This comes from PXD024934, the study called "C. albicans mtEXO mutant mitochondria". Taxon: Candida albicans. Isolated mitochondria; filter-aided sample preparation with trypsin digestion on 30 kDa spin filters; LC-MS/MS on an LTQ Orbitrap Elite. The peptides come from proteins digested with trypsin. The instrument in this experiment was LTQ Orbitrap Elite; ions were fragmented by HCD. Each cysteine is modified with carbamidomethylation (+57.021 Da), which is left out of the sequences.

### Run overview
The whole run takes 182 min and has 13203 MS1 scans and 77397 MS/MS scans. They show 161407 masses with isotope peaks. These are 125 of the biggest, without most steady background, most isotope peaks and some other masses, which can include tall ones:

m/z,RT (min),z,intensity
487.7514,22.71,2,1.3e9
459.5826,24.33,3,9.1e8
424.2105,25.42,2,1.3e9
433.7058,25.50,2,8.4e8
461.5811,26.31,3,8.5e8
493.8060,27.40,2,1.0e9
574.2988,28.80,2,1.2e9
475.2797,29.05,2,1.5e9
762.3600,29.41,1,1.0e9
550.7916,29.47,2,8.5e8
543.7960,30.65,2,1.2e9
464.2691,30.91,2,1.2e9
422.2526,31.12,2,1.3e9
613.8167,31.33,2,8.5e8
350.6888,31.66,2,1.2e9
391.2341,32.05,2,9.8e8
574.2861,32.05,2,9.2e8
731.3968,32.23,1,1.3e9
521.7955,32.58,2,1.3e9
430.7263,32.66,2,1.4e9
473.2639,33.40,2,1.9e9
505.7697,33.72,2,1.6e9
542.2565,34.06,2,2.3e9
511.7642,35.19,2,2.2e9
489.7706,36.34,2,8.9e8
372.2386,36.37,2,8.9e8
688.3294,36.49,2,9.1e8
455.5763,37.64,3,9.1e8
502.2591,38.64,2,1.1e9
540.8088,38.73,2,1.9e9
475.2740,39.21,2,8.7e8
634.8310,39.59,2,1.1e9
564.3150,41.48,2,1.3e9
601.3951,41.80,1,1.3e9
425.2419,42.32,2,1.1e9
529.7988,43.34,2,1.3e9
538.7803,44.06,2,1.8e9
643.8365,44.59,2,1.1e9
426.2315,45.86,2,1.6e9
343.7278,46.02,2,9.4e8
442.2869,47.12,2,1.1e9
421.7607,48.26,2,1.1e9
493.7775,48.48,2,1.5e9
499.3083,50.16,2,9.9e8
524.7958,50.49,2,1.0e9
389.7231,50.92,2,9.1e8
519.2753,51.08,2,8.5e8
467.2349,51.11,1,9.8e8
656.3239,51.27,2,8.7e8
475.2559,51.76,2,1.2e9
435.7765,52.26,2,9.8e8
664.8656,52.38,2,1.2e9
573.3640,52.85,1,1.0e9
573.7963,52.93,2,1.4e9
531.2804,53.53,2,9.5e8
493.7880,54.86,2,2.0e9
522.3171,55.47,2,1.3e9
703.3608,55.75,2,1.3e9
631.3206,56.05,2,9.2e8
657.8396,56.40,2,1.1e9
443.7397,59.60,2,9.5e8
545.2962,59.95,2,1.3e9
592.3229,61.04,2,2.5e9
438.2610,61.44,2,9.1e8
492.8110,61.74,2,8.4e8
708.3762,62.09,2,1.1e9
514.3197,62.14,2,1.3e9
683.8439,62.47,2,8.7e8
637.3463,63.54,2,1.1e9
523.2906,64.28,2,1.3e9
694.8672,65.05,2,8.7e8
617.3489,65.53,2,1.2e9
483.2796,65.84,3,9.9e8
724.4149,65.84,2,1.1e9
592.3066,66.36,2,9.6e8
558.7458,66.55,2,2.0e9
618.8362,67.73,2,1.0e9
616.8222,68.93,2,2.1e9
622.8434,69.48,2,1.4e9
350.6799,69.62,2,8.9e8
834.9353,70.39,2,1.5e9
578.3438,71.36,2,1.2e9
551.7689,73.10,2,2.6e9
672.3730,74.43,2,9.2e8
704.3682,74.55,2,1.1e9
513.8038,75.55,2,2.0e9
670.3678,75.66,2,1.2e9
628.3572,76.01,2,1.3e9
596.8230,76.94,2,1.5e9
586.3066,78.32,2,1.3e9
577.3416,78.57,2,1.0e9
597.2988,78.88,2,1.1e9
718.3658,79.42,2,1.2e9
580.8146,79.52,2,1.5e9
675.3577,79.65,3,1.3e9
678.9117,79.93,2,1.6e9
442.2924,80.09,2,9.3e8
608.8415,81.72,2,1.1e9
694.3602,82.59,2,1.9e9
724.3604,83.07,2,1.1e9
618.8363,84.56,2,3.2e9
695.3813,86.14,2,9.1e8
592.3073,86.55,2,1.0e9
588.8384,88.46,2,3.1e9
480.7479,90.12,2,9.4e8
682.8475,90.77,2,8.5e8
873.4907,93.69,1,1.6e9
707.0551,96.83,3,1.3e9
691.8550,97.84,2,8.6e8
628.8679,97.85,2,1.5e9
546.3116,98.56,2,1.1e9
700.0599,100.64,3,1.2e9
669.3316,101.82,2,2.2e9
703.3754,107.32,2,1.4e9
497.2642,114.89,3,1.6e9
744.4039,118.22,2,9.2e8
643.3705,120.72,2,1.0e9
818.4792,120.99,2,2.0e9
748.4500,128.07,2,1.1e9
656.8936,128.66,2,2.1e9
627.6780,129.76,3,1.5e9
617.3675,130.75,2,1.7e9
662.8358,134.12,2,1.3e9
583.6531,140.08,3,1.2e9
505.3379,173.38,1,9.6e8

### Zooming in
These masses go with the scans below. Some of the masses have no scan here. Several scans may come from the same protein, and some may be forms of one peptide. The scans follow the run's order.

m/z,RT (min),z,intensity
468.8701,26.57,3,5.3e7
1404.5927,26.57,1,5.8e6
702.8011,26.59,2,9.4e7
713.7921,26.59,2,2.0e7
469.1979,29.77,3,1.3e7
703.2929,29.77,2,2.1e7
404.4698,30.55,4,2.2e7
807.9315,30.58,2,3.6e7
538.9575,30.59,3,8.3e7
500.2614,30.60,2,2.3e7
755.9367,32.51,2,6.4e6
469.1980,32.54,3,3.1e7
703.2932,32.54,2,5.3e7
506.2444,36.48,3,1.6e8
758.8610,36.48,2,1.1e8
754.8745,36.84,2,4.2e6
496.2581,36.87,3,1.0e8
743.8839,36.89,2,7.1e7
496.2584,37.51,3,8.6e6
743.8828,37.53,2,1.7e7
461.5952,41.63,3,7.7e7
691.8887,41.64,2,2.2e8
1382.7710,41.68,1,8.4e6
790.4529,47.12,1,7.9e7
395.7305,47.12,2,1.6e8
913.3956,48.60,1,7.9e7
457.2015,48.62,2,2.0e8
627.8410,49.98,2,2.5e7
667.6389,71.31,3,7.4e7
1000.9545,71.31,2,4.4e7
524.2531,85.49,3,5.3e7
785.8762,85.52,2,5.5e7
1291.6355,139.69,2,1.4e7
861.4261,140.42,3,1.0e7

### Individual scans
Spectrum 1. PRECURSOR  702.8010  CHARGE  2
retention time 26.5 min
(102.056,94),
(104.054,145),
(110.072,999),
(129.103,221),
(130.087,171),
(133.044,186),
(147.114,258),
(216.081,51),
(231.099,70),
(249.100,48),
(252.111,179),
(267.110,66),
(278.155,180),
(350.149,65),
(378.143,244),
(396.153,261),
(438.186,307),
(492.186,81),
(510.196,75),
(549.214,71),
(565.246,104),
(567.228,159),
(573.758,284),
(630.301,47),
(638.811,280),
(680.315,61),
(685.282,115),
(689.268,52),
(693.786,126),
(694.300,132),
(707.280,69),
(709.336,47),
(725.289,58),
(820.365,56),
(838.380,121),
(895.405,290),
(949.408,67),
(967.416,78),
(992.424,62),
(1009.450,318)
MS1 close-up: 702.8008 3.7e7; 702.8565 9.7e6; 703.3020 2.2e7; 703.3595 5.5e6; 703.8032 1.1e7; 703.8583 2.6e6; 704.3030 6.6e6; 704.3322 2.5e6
Fragment ions: y1 at 147.114, y2 at 278.155, y3 at 438.186, y4 at 567.228, y5 at 680.315, y8 at 895.405, y9 at 1009.450, y10(2+) at 573.758, b3 at 396.153, b4 at 510.196, b7 at 725.289, b8 at 838.380, b9 at 967.416, y1-18 at 129.103, y1-17 at 130.087, y9-17 at 992.424, y10-17(2+) at 565.246, b3-18 at 378.143, b4-18 at 492.186, b5-18 at 549.214, b7-18 at 707.280, b8-18 at 820.365, b9-18 at 949.408, a1 at 102.056, a2 at 231.099, int EH-18 at 249.100, int HN at 252.111, int EH at 267.110, immonium M at 104.054, immonium H at 110.072, immonium C(cam) at 133.044
Proposed peptides: {"EEHNGGTLECMK": "99%"}

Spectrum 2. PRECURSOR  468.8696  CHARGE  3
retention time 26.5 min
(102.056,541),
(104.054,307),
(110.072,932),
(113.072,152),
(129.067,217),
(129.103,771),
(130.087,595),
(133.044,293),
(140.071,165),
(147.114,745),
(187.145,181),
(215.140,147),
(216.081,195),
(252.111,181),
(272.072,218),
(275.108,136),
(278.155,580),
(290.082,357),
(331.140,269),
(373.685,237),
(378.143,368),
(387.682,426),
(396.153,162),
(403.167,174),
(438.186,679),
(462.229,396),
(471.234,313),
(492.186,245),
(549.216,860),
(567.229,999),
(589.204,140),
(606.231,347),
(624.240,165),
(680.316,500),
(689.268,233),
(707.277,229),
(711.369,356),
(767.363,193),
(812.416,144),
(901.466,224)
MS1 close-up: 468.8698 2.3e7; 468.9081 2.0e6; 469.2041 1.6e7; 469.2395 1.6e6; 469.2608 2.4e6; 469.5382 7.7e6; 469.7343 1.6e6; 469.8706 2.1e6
The same neutral mass as scan 1, in a different charge state and at about the same time. The peaks in common include scan 1's b3, y1, y2, y3, y4 and y5.
Fragment ions: y1 at 147.114, y2 at 278.155, y3 at 438.186, y4 at 567.229, y5 at 680.316, b3 at 396.153, b6 at 624.240, y1-18 at 129.103, y1-17 at 130.087, y4-18 at 549.216, b3-18 at 378.143, b4-18 at 492.186, b5-18(2+) at 275.108, b6-18 at 606.231, b7-18 at 707.277, a1 at 102.056, int TL-28 at 187.145, int TL at 215.140, int HN at 252.111, int EC-18 at 272.072, int EC at 290.082, int LEC at 403.167, immonium M at 104.054, immonium H at 110.072, immonium C(cam) at 133.044
Proposed peptides: {"EEHNGGTLECMK": "99%"}

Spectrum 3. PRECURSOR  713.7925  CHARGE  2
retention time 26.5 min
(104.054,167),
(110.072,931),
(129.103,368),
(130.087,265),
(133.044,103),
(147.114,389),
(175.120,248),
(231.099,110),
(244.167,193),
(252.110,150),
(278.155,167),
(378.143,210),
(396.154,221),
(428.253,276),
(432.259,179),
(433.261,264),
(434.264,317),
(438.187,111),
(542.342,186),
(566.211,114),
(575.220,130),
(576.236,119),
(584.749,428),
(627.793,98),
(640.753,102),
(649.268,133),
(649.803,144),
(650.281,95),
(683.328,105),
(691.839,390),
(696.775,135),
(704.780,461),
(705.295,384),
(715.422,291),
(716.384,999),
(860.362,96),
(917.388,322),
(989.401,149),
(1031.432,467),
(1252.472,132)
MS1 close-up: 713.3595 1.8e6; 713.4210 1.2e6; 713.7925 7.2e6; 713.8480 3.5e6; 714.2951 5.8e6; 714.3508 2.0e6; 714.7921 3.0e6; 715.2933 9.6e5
Against scan 1, this peptide measures about 21.98 Da heavier. Recurring here: that scan's b3, y1, y2 and y3. Moved by the same mass, divided by the ion's charge: that scan's b9 to 989.401, y8 to 917.388, y9 to 1031.432, y10(2+) to 584.749.
Fragment ions: y1 at 147.114, y2 at 278.155, y3 at 438.187, y7 at 860.362, y8 at 917.388, y9 at 1031.432, y10(2+) at 584.749, y11(2+) at 649.268, b3 at 396.154, b9 at 989.401, b10(2+) at 575.220, y1-18 at 129.103, y1-17 at 130.087, y10-17(2+) at 576.236, y11-17(2+) at 640.753, b3-18 at 378.143, b10-18(2+) at 566.211, a2 at 231.099, int HN at 252.110, immonium M at 104.054, immonium H at 110.072, immonium C(cam) at 133.044
Proposed peptides: {"EEHNGGTLECMK and a sodium ion in place of a proton (+21.982 Da), position not fixed by the fragments": "90%"}

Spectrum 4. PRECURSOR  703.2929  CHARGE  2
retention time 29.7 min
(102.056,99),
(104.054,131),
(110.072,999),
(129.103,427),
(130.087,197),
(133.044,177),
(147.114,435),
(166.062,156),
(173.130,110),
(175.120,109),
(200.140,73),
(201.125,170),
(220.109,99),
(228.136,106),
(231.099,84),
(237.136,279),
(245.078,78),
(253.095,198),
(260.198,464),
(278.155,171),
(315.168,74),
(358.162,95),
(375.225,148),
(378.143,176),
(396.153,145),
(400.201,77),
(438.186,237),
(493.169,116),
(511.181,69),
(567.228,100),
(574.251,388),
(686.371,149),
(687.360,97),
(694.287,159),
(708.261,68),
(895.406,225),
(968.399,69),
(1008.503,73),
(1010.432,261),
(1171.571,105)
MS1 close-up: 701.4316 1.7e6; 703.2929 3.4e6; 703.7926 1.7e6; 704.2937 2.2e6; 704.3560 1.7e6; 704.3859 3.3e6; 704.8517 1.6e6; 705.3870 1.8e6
Compared with scan 1, the neutral mass is about 0.98 Da heavier. The peaks in common include that scan's b3, y1, y2, y3, y4 and y8. Shifted by that mass, divided by the ion's charge: scan 1's b4 to 511.181, b9 to 968.399, y9 to 1010.432, y10(2+) to 574.251.
Fragment ions: y1 at 147.114, y2 at 278.155, y3 at 438.186, y4 at 567.228, y8 at 895.406, y9 at 1010.432, y10(2+) at 574.251, b3 at 396.153, b4 at 511.181, b9 at 968.399, y1-18 at 129.103, y1-17 at 130.087, b3-18 at 378.143, b4-18 at 493.169, b7-18 at 708.261, a1 at 102.056, a2 at 231.099, prec-18(2+) at 694.287, int HN(+0.98) at 253.095, immonium M at 104.054, immonium H at 110.072, immonium C(cam) at 133.044
Proposed peptides: {"EEHN(+0.98)GGTLECMK": "99%"}

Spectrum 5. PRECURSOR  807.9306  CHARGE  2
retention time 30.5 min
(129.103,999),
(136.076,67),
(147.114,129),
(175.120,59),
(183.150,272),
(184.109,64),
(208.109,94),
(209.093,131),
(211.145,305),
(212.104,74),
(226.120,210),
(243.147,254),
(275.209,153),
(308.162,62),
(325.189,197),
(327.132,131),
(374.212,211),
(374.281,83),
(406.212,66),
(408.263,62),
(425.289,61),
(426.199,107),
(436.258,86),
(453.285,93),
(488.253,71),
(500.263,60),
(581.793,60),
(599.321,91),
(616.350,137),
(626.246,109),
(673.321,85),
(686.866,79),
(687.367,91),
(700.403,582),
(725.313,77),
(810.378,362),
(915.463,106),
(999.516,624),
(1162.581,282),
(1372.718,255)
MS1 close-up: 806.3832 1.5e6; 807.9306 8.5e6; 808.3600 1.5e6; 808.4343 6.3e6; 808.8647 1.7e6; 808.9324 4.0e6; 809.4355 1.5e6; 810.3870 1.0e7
Fragment ions: y1 at 147.114, y2 at 275.209, y3 at 374.281, y6 at 700.403, y9 at 999.516, y9(2+) at 500.263, y10 at 1162.581, y10(2+) at 581.793, y12 at 1372.718, y12(2+) at 686.866, b2 at 243.147, b4 at 453.285, b5 at 616.350, b8 at 915.463, y1-18 at 129.103, b2-17 at 226.120, b4-17 at 436.258, b5-17 at 599.321, a4 at 425.289, int PI-28 at 183.150, int NP-28 at 184.109, int PI at 211.145, int NP at 212.104, int NPI at 325.189, int DPN at 327.132, int PIY at 374.212, int PNDV at 426.199, int NPIY at 488.253, int PSDPND at 626.246, int PIYPSD at 673.321, immonium Y at 136.076, y12(2+)+i at 687.367
Proposed peptides: {"KNPIYPSDPNDVKK": "99%"}

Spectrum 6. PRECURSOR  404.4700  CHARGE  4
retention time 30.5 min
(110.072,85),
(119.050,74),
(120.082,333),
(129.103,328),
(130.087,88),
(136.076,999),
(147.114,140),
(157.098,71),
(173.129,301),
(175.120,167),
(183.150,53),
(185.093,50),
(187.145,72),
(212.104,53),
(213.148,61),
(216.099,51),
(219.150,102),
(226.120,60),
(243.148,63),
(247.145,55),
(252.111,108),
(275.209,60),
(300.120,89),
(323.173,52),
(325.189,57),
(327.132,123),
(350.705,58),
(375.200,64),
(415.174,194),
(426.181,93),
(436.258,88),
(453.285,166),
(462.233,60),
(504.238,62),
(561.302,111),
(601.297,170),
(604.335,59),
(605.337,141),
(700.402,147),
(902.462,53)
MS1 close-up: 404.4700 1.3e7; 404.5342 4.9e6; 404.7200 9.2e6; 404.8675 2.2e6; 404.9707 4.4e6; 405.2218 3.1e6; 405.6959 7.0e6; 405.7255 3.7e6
The same neutral mass as scan 5, in a different charge state and at about the same time. The peaks in common include scan 5's b2, b4, y1, y2 and y6.
Fragment ions: y1 at 147.114, y2 at 275.209, y6 at 700.402, y6(2+) at 350.705, y8 at 902.462, b2 at 243.148, b4 at 453.285, y1-18 at 129.103, y1-17 at 130.087, b2-17 at 226.120, b3-17 at 323.173, b4-17 at 436.258, int PSD at 300.120, int NPI at 325.189, int DPN at 327.132, immonium Y at 136.076
Proposed peptides: {"KNPIYPSDPNDVKK": "90%"}

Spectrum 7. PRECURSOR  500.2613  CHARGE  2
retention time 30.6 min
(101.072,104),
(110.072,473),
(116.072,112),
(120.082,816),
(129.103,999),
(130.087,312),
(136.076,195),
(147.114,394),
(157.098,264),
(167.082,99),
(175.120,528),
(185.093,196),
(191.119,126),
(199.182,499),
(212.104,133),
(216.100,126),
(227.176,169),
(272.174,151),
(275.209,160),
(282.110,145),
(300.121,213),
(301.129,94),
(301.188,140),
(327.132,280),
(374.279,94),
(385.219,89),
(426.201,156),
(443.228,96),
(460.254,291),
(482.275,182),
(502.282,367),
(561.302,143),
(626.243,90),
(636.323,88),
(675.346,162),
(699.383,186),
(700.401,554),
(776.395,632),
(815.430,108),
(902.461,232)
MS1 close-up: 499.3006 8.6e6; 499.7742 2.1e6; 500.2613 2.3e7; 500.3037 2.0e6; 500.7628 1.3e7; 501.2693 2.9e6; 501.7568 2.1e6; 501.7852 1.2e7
Compared with scan 5, the neutral mass is about 615.34 Da lighter. The two peak together, so the shorter may have broken off the longer in the ion source. Shared peaks include that scan's y1, y2, y3 and y6. Moved by the same mass: that scan's b8 to 300.121 (b3 here).
Fragment ions: y1 at 147.114, y2 at 275.209, y3 at 374.279, y6 at 700.401, y7 at 815.430, y8 at 902.461, b2 at 185.093, b3 at 300.121, b6 at 626.243, y1-18 at 129.103, y1-17 at 130.087, b2-18 at 167.082, b3-18 at 282.110, a2 at 157.098, int DPN at 327.132, int PNDV at 426.201
Proposed peptides: {"PSDPNDVKK": "99%"}

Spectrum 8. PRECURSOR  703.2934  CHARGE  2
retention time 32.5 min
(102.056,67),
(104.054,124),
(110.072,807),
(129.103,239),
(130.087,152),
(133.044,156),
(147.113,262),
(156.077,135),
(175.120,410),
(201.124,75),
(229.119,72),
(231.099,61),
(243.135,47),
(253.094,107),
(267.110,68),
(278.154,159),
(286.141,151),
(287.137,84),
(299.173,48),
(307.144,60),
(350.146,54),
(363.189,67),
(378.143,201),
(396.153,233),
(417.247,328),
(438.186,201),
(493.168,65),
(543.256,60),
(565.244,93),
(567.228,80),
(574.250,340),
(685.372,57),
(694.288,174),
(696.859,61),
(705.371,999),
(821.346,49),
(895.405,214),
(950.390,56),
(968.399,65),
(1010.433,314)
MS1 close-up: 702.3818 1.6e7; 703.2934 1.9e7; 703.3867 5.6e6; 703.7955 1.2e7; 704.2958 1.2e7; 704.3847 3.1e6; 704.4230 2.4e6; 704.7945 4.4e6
Same precursor as scan 4, but 3 min later. Recurring here: that scan's b9, y1, y2, y3, y4, y8, y9 and y10(2+).
Fragment ions: y1 at 147.113, y2 at 278.154, y3 at 438.186, y4 at 567.228, y8 at 895.405, y9 at 1010.433, y10(2+) at 574.250, b3 at 396.153, b9 at 968.399, y1-18 at 129.103, y1-17 at 130.087, y10-18(2+) at 565.244, b3-18 at 378.143, b4-18 at 493.168, b8-18 at 821.346, b9-18 at 950.390, a1 at 102.056, a2 at 231.099, prec-18(2+) at 694.288, int LE at 243.135, int HN(+0.98) at 253.094, int EH at 267.110, immonium M at 104.054, immonium H at 110.072, immonium C(cam) at 133.044
Proposed peptides: {"EEHN(+0.98)GGTLECMK": "99%"}

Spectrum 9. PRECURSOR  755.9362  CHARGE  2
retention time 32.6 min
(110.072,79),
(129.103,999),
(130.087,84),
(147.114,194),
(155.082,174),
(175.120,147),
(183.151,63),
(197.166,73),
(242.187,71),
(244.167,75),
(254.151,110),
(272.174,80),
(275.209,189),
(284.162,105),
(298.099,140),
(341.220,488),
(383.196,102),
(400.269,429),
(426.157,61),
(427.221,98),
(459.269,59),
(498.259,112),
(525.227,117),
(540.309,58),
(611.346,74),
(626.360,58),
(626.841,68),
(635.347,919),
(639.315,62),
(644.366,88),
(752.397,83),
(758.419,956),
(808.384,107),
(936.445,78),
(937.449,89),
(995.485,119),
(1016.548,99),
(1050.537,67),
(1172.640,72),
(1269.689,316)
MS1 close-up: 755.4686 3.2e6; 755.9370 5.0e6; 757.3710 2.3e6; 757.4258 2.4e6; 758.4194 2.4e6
Fragment ions: y1 at 147.114, y2 at 275.209, y8 at 1016.548, y10 at 1172.640, y11 at 1269.689, y11(2+) at 635.347, b2 at 242.187, y1-18 at 129.103, y1-17 at 130.087, int PGV at 254.151, int PGVE at 383.196, int PGVEQQ at 639.315
Proposed peptides: {"KIPGVEQQIQDKK": "90%"}

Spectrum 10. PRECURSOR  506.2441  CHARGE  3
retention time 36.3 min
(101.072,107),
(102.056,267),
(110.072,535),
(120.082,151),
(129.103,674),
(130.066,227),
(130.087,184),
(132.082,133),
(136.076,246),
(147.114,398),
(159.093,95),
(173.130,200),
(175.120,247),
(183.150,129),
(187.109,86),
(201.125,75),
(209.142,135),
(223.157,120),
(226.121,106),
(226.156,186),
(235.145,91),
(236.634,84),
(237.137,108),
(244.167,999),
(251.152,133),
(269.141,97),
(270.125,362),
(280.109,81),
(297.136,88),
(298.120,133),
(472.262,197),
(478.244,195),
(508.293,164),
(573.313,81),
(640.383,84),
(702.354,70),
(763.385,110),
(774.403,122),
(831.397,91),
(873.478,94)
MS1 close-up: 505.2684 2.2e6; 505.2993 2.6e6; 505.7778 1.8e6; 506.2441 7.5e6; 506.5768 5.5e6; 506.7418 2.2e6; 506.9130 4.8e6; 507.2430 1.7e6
Fragment ions: y1 at 147.114, y2 at 244.167, y4 at 472.262, y4(2+) at 236.634, y5 at 573.313, y6 at 702.354, y7 at 831.397, y1-18 at 129.103, y1-17 at 130.087, y2-18 at 226.156, b2-18 at 297.136, b2-17 at 298.120, a1 at 101.072, immonium E at 102.056, immonium W at 159.093
Proposed peptides: {"QWENKEETPMPK": "99%"}

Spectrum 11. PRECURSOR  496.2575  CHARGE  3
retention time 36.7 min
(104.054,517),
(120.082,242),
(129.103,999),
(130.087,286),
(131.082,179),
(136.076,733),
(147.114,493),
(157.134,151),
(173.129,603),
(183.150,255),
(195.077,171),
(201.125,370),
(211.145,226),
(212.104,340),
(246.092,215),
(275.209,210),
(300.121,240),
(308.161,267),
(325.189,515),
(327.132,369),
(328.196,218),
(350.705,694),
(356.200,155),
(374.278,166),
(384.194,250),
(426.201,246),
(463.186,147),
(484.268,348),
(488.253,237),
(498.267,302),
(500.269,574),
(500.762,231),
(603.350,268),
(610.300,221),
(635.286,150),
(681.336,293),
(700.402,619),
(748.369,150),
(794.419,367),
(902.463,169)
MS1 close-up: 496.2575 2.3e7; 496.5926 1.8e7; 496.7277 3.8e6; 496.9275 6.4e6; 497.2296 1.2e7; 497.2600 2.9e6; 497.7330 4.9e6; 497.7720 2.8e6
Against scan 5, this peptide measures about 128.10 Da lighter. The peaks in common include that scan's y1, y2, y3 and y6. Shifted by that mass: that scan's b4 to 325.189 (b3 here), b5 to 488.253 (b4 here).
Fragment ions: y1 at 147.114, y2 at 275.209, y3 at 374.278, y5 at 603.350, y6 at 700.402, y6(2+) at 350.705, y8 at 902.463, b2 at 212.104, b3 at 325.189, b4 at 488.253, y1-18 at 129.103, y1-17 at 130.087, b2-17 at 195.077, b3-17 at 308.161, int PSD at 300.121, int DPN at 327.132, int PNDV at 426.201, int YPSD at 463.186, immonium Y at 136.076
Proposed peptides: {"NPIYPSDPNDVKK": "99%"}

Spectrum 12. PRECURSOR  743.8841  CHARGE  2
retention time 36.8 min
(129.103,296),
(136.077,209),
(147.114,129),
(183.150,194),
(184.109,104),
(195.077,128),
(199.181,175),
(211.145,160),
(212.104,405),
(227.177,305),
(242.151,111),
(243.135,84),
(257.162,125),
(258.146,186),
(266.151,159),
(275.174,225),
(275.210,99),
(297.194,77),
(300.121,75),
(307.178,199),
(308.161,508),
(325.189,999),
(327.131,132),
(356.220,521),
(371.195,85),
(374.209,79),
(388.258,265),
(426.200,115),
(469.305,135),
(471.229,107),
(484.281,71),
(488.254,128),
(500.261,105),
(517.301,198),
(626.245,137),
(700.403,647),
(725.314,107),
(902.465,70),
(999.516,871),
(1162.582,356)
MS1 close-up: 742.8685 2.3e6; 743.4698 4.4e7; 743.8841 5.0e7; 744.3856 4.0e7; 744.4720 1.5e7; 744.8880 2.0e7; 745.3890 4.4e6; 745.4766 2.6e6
Same neutral mass as scan 11, at another charge and at about the same time. Recurring here: scan 11's b2, b3, b4, y1, y2, y6 and y8.
Fragment ions: y1 at 147.114, y2 at 275.210, y6 at 700.403, y8 at 902.465, y9 at 999.516, y9(2+) at 500.261, y10 at 1162.582, b2 at 212.104, b3 at 325.189, b4 at 488.254, y1-18 at 129.103, b2-17 at 195.077, b3-18 at 307.178, b3-17 at 308.161, b4-17 at 471.229, a2 at 184.109, a3 at 297.194, int PI-28 at 183.150, int PI at 211.145, int PSD at 300.121, int DPN at 327.131, int PIY at 374.209, int PNDV at 426.200, int PSDPND at 626.245, immonium Y at 136.077
Proposed peptides: {"NPIYPSDPNDVKK": "99%"}

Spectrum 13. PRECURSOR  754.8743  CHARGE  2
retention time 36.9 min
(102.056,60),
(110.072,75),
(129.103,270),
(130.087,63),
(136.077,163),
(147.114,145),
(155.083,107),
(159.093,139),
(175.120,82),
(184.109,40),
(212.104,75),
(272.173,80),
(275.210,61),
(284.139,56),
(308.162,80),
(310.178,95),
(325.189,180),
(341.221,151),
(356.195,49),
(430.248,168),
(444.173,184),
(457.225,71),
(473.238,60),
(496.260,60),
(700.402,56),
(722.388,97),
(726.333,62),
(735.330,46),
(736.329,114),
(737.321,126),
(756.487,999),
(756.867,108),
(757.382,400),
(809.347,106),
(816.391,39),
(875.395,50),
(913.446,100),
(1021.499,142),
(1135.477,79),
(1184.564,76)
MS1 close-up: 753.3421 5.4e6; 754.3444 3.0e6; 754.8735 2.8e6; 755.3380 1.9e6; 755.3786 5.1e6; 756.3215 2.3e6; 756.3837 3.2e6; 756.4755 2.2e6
Relative to scan 12, this peptide measures about 21.98 Da heavier. Recurring here: scan 12's b2, b3, y1, y2 and y6. Moved by the same mass: that scan's y9 to 1021.499, y10 to 1184.564.
Fragment ions: y1 at 147.114, y2 at 275.210, y6 at 700.402, y9 at 1021.499, y10 at 1184.564, b2 at 212.104, b3 at 325.189, b7 at 809.347, b10 at 1135.477, y1-18 at 129.103, y1-17 at 130.087, b3-17 at 308.162, a2 at 184.109, immonium Y at 136.077
Proposed peptides: {"NPIYPSDPNDVKK + a sodium ion in place of a proton (+21.982 Da) (site open)": "90%"}

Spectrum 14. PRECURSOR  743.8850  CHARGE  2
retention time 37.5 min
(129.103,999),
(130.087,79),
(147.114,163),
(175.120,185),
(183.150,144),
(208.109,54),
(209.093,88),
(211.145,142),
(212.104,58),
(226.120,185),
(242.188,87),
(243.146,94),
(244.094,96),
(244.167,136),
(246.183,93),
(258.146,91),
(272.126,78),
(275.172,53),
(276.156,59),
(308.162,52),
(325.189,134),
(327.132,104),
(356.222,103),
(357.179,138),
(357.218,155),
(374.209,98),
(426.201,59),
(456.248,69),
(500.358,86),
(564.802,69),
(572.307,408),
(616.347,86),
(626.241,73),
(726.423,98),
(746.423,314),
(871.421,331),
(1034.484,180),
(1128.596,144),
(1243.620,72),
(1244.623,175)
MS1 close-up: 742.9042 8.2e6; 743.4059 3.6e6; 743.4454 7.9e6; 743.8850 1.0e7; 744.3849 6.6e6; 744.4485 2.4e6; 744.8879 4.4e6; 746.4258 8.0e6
Compared with scan 5, this peptide measures about 128.09 Da lighter. Shared peaks include scan 5's b2, b5 and y1. Shifted by that mass: scan 5's y3 to 246.183 (y2 here), y6 to 572.307 (y5 here), y9 to 871.421 (y8 here), y10 to 1034.484 (y9 here), y12 to 1244.623 (y11 here).
Fragment ions: y1 at 147.114, y2 at 246.183, y5 at 572.307, y8 at 871.421, y9 at 1034.484, y11 at 1244.623, b2 at 243.146, b5 at 616.347, y1-18 at 129.103, y1-17 at 130.087, b2-17 at 226.120, int NPI at 325.189, int DPN at 327.132, int PIY at 374.209, int PNDV at 426.201, int PSDPND at 626.241
Proposed peptides: {"KNPIYPSDPNDVK": "99%"}

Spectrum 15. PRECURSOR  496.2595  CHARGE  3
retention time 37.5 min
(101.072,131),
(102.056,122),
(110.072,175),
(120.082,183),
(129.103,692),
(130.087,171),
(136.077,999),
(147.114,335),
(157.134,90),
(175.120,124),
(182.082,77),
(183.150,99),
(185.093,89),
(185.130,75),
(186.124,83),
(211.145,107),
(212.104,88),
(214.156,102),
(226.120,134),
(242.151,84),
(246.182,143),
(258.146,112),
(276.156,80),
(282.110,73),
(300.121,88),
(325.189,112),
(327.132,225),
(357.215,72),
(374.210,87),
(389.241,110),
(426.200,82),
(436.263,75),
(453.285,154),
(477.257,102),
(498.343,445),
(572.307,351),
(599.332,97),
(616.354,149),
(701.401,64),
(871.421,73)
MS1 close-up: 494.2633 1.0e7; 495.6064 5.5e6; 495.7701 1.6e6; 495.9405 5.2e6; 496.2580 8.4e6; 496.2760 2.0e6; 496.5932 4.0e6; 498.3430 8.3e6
The same neutral mass as scan 14, at another charge and at about the same time. Recurring here: that scan's b5, y1, y2, y5 and y8.
Fragment ions: y1 at 147.114, y2 at 246.182, y5 at 572.307, y8 at 871.421, b4 at 453.285, b5 at 616.354, y1-18 at 129.103, y1-17 at 130.087, b2-17 at 226.120, b4-17 at 436.263, int PSD-18 at 282.110, int PSD at 300.121, int NPI at 325.189, int DPN at 327.132, int PIY at 374.210, int PNDV at 426.200, immonium Y at 136.077
Proposed peptides: {"KNPIYPSDPNDVK": "90%"}

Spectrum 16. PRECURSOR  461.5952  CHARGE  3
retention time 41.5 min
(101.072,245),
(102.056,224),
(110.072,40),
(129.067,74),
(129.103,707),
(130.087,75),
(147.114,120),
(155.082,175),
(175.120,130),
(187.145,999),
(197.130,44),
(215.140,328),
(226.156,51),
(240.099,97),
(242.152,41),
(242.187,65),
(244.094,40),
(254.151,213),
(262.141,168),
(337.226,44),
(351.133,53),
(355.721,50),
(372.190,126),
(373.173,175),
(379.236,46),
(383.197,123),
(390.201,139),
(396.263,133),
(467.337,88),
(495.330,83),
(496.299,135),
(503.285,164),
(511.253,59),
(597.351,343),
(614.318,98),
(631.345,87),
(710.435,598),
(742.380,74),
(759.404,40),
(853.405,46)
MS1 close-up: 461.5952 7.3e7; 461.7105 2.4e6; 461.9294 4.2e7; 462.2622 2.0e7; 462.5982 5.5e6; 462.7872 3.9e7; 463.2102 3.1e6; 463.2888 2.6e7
Fragment ions: y1 at 147.114, y2 at 262.141, y3 at 390.201, y4 at 503.285, y5 at 631.345, y6 at 759.404, b2 at 242.187, b4 at 396.263, b5 at 495.330, y1-18 at 129.103, y1-17 at 130.087, y3-18 at 372.190, y3-17 at 373.173, y5-17 at 614.318, y6-17 at 742.380, b4-17 at 379.236, a5 at 467.337, int PGV at 254.151, int PGVE at 383.197, int PGVEQ at 511.253, immonium Q at 101.072, immonium E at 102.056
Proposed peptides: {"KIPGVEQQIQDK": "99%"}

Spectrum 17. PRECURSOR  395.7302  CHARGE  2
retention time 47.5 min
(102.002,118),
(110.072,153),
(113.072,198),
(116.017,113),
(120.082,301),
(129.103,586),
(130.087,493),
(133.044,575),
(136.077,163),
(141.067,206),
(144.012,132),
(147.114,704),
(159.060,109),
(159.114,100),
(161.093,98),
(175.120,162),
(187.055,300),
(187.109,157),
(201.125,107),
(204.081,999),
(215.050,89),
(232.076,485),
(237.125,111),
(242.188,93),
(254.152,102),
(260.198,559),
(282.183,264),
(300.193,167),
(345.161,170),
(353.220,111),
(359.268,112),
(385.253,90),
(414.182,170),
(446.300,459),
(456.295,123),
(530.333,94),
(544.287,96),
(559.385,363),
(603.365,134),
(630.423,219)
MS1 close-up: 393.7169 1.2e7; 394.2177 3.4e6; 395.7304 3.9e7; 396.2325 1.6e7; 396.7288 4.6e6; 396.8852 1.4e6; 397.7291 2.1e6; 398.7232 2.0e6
Fragment ions: y1 at 147.114, y2 at 260.198, y3 at 359.268, y4 at 446.300, y5 at 559.385, y6 at 630.423, b2 at 232.076, b3 at 345.161, y1-18 at 129.103, y1-17 at 130.087, y2-18 at 242.188, b4-18 at 414.182, a1 at 133.044, a2 at 204.081, int SV-28 at 159.114, int SV at 187.109, int IS at 201.125, int ISV-18 at 282.183, int ISV at 300.193
Proposed peptides: {"CAISVLK": "99%"}

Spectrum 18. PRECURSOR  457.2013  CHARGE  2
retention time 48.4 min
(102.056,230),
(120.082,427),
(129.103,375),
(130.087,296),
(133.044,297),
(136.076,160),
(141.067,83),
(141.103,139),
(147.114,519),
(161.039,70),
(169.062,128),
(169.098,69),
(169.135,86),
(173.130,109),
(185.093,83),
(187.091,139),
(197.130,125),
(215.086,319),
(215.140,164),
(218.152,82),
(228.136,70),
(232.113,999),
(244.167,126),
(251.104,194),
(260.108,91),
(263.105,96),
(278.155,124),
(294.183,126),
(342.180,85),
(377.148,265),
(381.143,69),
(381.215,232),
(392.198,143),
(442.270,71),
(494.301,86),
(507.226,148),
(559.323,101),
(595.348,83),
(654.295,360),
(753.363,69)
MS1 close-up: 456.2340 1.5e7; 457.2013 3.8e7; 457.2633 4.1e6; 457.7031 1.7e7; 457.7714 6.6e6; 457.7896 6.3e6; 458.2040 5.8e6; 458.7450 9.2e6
Fragment ions: y1 at 147.114, y2 at 278.155, y3 at 392.198, y4 at 507.226, y5 at 654.295, y6 at 753.363, b2 at 260.108, y1-18 at 129.103, y1-17 at 130.087, a1 at 133.044, a2 at 232.113, int FD at 263.105, int FDN at 377.148, immonium F at 120.082
Proposed peptides: {"CVFDNMK": "99%"}

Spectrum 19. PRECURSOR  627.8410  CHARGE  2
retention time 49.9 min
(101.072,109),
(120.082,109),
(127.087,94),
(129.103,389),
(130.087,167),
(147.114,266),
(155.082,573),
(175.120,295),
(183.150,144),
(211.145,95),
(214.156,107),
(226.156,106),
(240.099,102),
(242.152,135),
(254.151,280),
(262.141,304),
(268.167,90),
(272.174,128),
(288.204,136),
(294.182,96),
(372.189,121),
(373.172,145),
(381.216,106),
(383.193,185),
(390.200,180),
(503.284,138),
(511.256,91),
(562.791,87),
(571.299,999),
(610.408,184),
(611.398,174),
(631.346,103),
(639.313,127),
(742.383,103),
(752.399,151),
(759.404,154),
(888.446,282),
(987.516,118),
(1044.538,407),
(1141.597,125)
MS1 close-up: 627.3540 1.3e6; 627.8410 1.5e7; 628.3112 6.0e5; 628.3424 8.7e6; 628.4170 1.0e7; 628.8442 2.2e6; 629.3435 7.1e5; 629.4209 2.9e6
Against scan 16, this peptide measures about 128.10 Da lighter. The peaks in common include that scan's y1, y2, y3, y4, y5 and y6. Shifted by that mass: scan 16's b4 to 268.167 (b3 here).
Fragment ions: y1 at 147.114, y2 at 262.141, y3 at 390.200, y4 at 503.284, y5 at 631.346, y6 at 759.404, y7 at 888.446, y8 at 987.516, y9 at 1044.538, y10 at 1141.597, y10(2+) at 571.299, b2 at 211.145, b3 at 268.167, b7 at 752.399, y1-18 at 129.103, y1-17 at 130.087, y3-18 at 372.189, y3-17 at 373.172, y6-17 at 742.383, y10-17(2+) at 562.791, a2 at 183.150, int PG-28 at 127.087, int PG at 155.082, int QI-28 at 214.156, int QI at 242.152, int PGV at 254.151, int PGVE at 383.193, int PGVEQ at 511.256, int PGVEQQ at 639.313, immonium Q at 101.072
Proposed peptides: {"IPGVEQQIQDK": "99%"}

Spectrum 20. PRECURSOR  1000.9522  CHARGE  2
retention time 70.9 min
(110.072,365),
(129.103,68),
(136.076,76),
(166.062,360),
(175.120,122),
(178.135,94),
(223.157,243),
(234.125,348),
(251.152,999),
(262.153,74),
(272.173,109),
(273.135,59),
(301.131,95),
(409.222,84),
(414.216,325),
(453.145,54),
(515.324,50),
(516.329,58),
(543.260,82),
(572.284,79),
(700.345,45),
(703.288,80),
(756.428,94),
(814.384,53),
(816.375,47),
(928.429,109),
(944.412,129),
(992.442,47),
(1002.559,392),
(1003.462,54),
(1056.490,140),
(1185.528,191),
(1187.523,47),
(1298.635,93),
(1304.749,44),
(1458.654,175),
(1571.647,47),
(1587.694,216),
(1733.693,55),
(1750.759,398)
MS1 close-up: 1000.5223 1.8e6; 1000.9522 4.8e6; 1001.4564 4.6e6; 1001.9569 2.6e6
Fragment ions: y1 at 175.120, y2 at 262.153, y3 at 409.222, y4 at 572.284, y5 at 700.345, y6 at 814.384, y7 at 928.429, y8 at 1056.490, y9 at 1185.528, y11 at 1458.654, y12 at 1587.694, y13 at 1750.759, y14(2+) at 944.412, b2 at 251.152, b3 at 414.216, b4 at 543.260, b5 at 703.288, b6 at 816.375, b9 at 1187.523, a2 at 223.157, prec-17(2+) at 992.442, int HY-28 at 273.135, int HY at 301.131, int YEC at 453.145, immonium H at 110.072, immonium Y at 136.076
Proposed peptides: {"LHYECLEQNNQYFSR": "99%"}

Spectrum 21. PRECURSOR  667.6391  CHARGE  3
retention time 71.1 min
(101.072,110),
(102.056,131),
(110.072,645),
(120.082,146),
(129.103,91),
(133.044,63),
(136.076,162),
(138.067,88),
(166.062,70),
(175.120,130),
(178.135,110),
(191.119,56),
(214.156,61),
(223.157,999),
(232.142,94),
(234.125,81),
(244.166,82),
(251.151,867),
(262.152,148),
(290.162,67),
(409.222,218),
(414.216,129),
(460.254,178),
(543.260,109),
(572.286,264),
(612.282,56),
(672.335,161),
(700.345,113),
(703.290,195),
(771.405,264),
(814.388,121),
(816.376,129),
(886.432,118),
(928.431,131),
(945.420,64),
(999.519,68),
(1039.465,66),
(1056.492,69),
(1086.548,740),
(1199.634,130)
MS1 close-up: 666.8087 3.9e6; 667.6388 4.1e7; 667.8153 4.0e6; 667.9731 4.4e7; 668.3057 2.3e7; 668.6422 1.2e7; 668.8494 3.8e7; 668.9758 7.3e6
Same neutral mass as scan 20, at another charge and at about the same time. Shared peaks include that scan's y1, y2, y3, y4, y5, y6, y7 and y8.
Fragment ions: y1 at 175.120, y2 at 262.152, y3 at 409.222, y4 at 572.286, y5 at 700.345, y6 at 814.388, y7 at 928.431, y8 at 1056.492, b2 at 251.151, b3 at 414.216, b4 at 543.260, b5 at 703.290, b6 at 816.376, b7 at 945.420, y8-17 at 1039.465, a2 at 223.157, immonium Q at 101.072, immonium E at 102.056, immonium H at 110.072, immonium F at 120.082, immonium C(cam) at 133.044, immonium Y at 136.076
Proposed peptides: {"LHYECLEQNNQYFSR": "99%"}

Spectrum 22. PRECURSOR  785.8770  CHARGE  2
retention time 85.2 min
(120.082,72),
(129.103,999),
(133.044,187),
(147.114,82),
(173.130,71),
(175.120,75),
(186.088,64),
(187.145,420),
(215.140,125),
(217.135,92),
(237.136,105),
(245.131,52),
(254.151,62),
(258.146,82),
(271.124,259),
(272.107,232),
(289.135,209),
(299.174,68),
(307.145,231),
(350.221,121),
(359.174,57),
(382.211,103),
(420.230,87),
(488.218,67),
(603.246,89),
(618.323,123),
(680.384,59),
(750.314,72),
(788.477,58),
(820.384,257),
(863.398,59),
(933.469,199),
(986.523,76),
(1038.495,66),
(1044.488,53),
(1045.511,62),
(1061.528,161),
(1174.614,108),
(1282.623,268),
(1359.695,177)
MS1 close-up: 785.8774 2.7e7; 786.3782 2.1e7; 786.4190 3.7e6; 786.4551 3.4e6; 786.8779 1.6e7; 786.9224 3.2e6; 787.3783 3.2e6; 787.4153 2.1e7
Fragment ions: y1 at 147.114, y2 at 307.145, y3 at 420.230, y5 at 680.384, y8 at 1038.495, y10 at 1282.623, b2 at 289.135, y1-18 at 129.103, b2-18 at 271.124, b2-17 at 272.107, a1 at 133.044, int PFN at 359.174, int PFNE at 488.218, int PFNED at 603.246, int PFNEDF at 750.314, immonium F at 120.082
Proposed peptides: {"CKPFNEDFLLCK": "99%"}

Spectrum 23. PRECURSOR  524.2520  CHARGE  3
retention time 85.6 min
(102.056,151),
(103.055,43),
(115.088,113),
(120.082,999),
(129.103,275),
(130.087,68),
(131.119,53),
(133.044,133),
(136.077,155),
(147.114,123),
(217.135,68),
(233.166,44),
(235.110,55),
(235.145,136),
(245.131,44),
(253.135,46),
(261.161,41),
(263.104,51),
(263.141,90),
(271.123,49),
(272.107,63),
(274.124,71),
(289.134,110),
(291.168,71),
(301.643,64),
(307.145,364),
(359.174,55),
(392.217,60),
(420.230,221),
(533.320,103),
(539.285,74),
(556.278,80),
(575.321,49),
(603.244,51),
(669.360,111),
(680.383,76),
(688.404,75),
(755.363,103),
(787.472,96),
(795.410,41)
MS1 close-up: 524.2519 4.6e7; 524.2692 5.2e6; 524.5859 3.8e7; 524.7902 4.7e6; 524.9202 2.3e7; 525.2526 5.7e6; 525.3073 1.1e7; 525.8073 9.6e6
The same neutral mass as scan 22, at another charge and at about the same time. Recurring here: scan 22's b2, y1, y2, y3 and y5.
Fragment ions: y1 at 147.114, y2 at 307.145, y3 at 420.230, y4 at 533.320, y5 at 680.383, y6 at 795.410, b2 at 289.134, y1-18 at 129.103, y1-17 at 130.087, b2-18 at 271.123, b2-17 at 272.107, a1 at 133.044, int PF-28 at 217.135, int FL-28 at 233.166, int DF-28 at 235.110, int PF at 245.131, int FL at 261.161, int DF at 263.104, int LC at 274.124, int PFN at 359.174, int PFNED at 603.244, immonium E at 102.056, immonium F at 120.082
Proposed peptides: {"CKPFNEDFLLCK": "99%"}

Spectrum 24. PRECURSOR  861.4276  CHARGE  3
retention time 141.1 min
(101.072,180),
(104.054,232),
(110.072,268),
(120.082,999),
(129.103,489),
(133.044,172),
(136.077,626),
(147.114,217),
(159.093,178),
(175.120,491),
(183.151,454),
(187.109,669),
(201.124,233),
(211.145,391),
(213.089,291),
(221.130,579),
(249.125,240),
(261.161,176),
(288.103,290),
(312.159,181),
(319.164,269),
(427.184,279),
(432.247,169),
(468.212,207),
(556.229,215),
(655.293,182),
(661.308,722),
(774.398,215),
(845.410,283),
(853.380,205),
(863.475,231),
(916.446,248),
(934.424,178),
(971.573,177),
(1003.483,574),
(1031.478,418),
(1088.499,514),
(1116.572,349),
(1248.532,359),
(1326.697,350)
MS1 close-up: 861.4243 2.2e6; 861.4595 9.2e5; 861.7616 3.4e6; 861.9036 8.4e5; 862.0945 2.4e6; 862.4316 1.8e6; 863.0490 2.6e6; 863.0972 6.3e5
Fragment ions: y1 at 147.114, y3 at 319.164, y4 at 432.247, y7 at 845.410, y8 at 916.446, y9 at 1003.483, y10 at 1116.572, y12 at 1326.697, b3 at 312.159, b4 at 427.184, y1-18 at 129.103, a2 at 187.109, int PDVDE at 556.229, immonium Y at 136.077
Proposed peptides: {"DVPDVDEVGATSAPLLSASYYIGDK": "90%"}

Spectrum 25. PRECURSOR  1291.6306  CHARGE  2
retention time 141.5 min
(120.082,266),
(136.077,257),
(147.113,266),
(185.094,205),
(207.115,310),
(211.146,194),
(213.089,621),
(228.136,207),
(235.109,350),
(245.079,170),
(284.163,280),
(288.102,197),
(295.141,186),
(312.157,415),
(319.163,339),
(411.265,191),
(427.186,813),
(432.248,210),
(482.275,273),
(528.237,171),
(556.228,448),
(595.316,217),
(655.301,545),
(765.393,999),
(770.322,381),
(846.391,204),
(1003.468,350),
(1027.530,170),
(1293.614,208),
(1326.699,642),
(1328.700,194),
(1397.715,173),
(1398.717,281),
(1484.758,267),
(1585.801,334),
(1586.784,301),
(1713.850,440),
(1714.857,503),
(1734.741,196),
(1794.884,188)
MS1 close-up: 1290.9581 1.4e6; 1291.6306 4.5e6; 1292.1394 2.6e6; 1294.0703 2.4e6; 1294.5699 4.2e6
The same neutral mass as scan 24, in a different charge state and at about the same time. Recurring here: that scan's b3, b4, y1, y3, y4, y9 and y12.
Fragment ions: y1 at 147.113, y3 at 319.163, y4 at 432.248, y5 at 595.316, y9 at 1003.468, y12 at 1326.699, y13 at 1397.715, y14 at 1484.758, y15 at 1585.801, y17 at 1713.850, b3 at 312.157, b4 at 427.186, b7 at 770.322, a3 at 284.163, int PD-28 at 185.094, int PL at 211.146, int PD at 213.089, int VGA at 228.136, int DE at 245.079, int PLLS at 411.265, int PDVDE at 556.228, immonium Y at 136.077, y13+i at 1398.717, y17+i at 1714.857
Proposed peptides: {"DVPDVDEVGATSAPLLSASYYIGDK": "95%", "DPVDVDEVGATSAPLLSASYYIGDK": "5%"}

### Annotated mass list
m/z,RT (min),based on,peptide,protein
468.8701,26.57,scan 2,EEHNGGTLECMK,NADH-ubiquinone oxidoreductase (Q5A222)
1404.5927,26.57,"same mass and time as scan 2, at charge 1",EEHNGGTLECMK,NADH-ubiquinone oxidoreductase (Q5A222)
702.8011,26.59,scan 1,EEHNGGTLECMK,NADH-ubiquinone oxidoreductase (Q5A222)
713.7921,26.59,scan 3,EEHNGGTLECMK + a sodium ion in place of a proton (+21.982 Da) (site open),NADH-ubiquinone oxidoreductase (Q5A222)
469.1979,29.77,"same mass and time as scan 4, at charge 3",EEHN(+0.98)GGTLECMK,NADH-ubiquinone oxidoreductase (Q5A222)
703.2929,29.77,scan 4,EEHN(+0.98)GGTLECMK,NADH-ubiquinone oxidoreductase (Q5A222)
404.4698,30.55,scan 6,KNPIYPSDPNDVKK,NADH-ubiquinone oxidoreductase (Q5A222)
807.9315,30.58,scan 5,KNPIYPSDPNDVKK,NADH-ubiquinone oxidoreductase (Q5A222)
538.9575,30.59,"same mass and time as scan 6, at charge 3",KNPIYPSDPNDVKK,NADH-ubiquinone oxidoreductase (Q5A222)
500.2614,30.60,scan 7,PSDPNDVKK,NADH-ubiquinone oxidoreductase (Q5A222)
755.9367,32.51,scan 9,KIPGVEQQIQDKK,NADH-ubiquinone oxidoreductase (Q5A222)
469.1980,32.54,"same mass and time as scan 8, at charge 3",EEHN(+0.98)GGTLECMK,NADH-ubiquinone oxidoreductase (Q5A222)
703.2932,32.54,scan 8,EEHN(+0.98)GGTLECMK,NADH-ubiquinone oxidoreductase (Q5A222)
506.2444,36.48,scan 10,QWENKEETPMPK,NADH-ubiquinone oxidoreductase (Q5A222)
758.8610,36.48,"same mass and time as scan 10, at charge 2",QWENKEETPMPK,NADH-ubiquinone oxidoreductase (Q5A222)
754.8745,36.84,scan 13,NPIYPSDPNDVKK with a sodium ion in place of a proton (+21.982 Da); the site is not settled,NADH-ubiquinone oxidoreductase (Q5A222)
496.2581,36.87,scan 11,NPIYPSDPNDVKK,NADH-ubiquinone oxidoreductase (Q5A222)
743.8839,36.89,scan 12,NPIYPSDPNDVKK,NADH-ubiquinone oxidoreductase (Q5A222)
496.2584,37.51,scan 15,KNPIYPSDPNDVK,NADH-ubiquinone oxidoreductase (Q5A222)
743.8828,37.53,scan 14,KNPIYPSDPNDVK,NADH-ubiquinone oxidoreductase (Q5A222)
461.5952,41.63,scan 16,KIPGVEQQIQDK,NADH-ubiquinone oxidoreductase (Q5A222)
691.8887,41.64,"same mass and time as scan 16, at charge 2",KIPGVEQQIQDK,NADH-ubiquinone oxidoreductase (Q5A222)
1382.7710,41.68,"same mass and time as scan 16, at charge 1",KIPGVEQQIQDK,NADH-ubiquinone oxidoreductase (Q5A222)
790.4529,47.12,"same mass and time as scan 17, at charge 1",CAISVLK,NADH-ubiquinone oxidoreductase (Q5A222)
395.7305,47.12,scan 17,CAISVLK,NADH-ubiquinone oxidoreductase (Q5A222)
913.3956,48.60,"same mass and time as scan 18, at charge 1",CVFDNMK,NADH-ubiquinone oxidoreductase (Q5A222)
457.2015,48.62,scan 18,CVFDNMK,NADH-ubiquinone oxidoreductase (Q5A222)
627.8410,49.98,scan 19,IPGVEQQIQDK,NADH-ubiquinone oxidoreductase (Q5A222)
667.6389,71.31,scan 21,LHYECLEQNNQYFSR,NADH-ubiquinone oxidoreductase (Q5A222)
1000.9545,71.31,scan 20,LHYECLEQNNQYFSR,NADH-ubiquinone oxidoreductase (Q5A222)
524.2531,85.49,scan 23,CKPFNEDFLLCK,NADH-ubiquinone oxidoreductase (Q5A222)
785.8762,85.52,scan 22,CKPFNEDFLLCK,NADH-ubiquinone oxidoreductase (Q5A222)
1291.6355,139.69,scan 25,DVPDVDEVGATSAPLLSASYYIGDK,NADH-ubiquinone oxidoreductase (Q5A222)
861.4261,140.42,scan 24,DVPDVDEVGATSAPLLSASYYIGDK,NADH-ubiquinone oxidoreductase (Q5A222)

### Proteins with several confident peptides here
- Scans 1, 2, 3, 4, 5, 6, 7, 8, 9, 10, 11, 12, 13, 14, 15, 16, 17, 18, 19, 20, 21, 22, 23, 24 and 25: 14 peptides of NADH-ubiquinone oxidoreductase (CAALFM_CR02620CA, Q5A222). These scans cover residues 13-73, 81-87, 99-113, 124-130 and 134-159 of its 175 residues.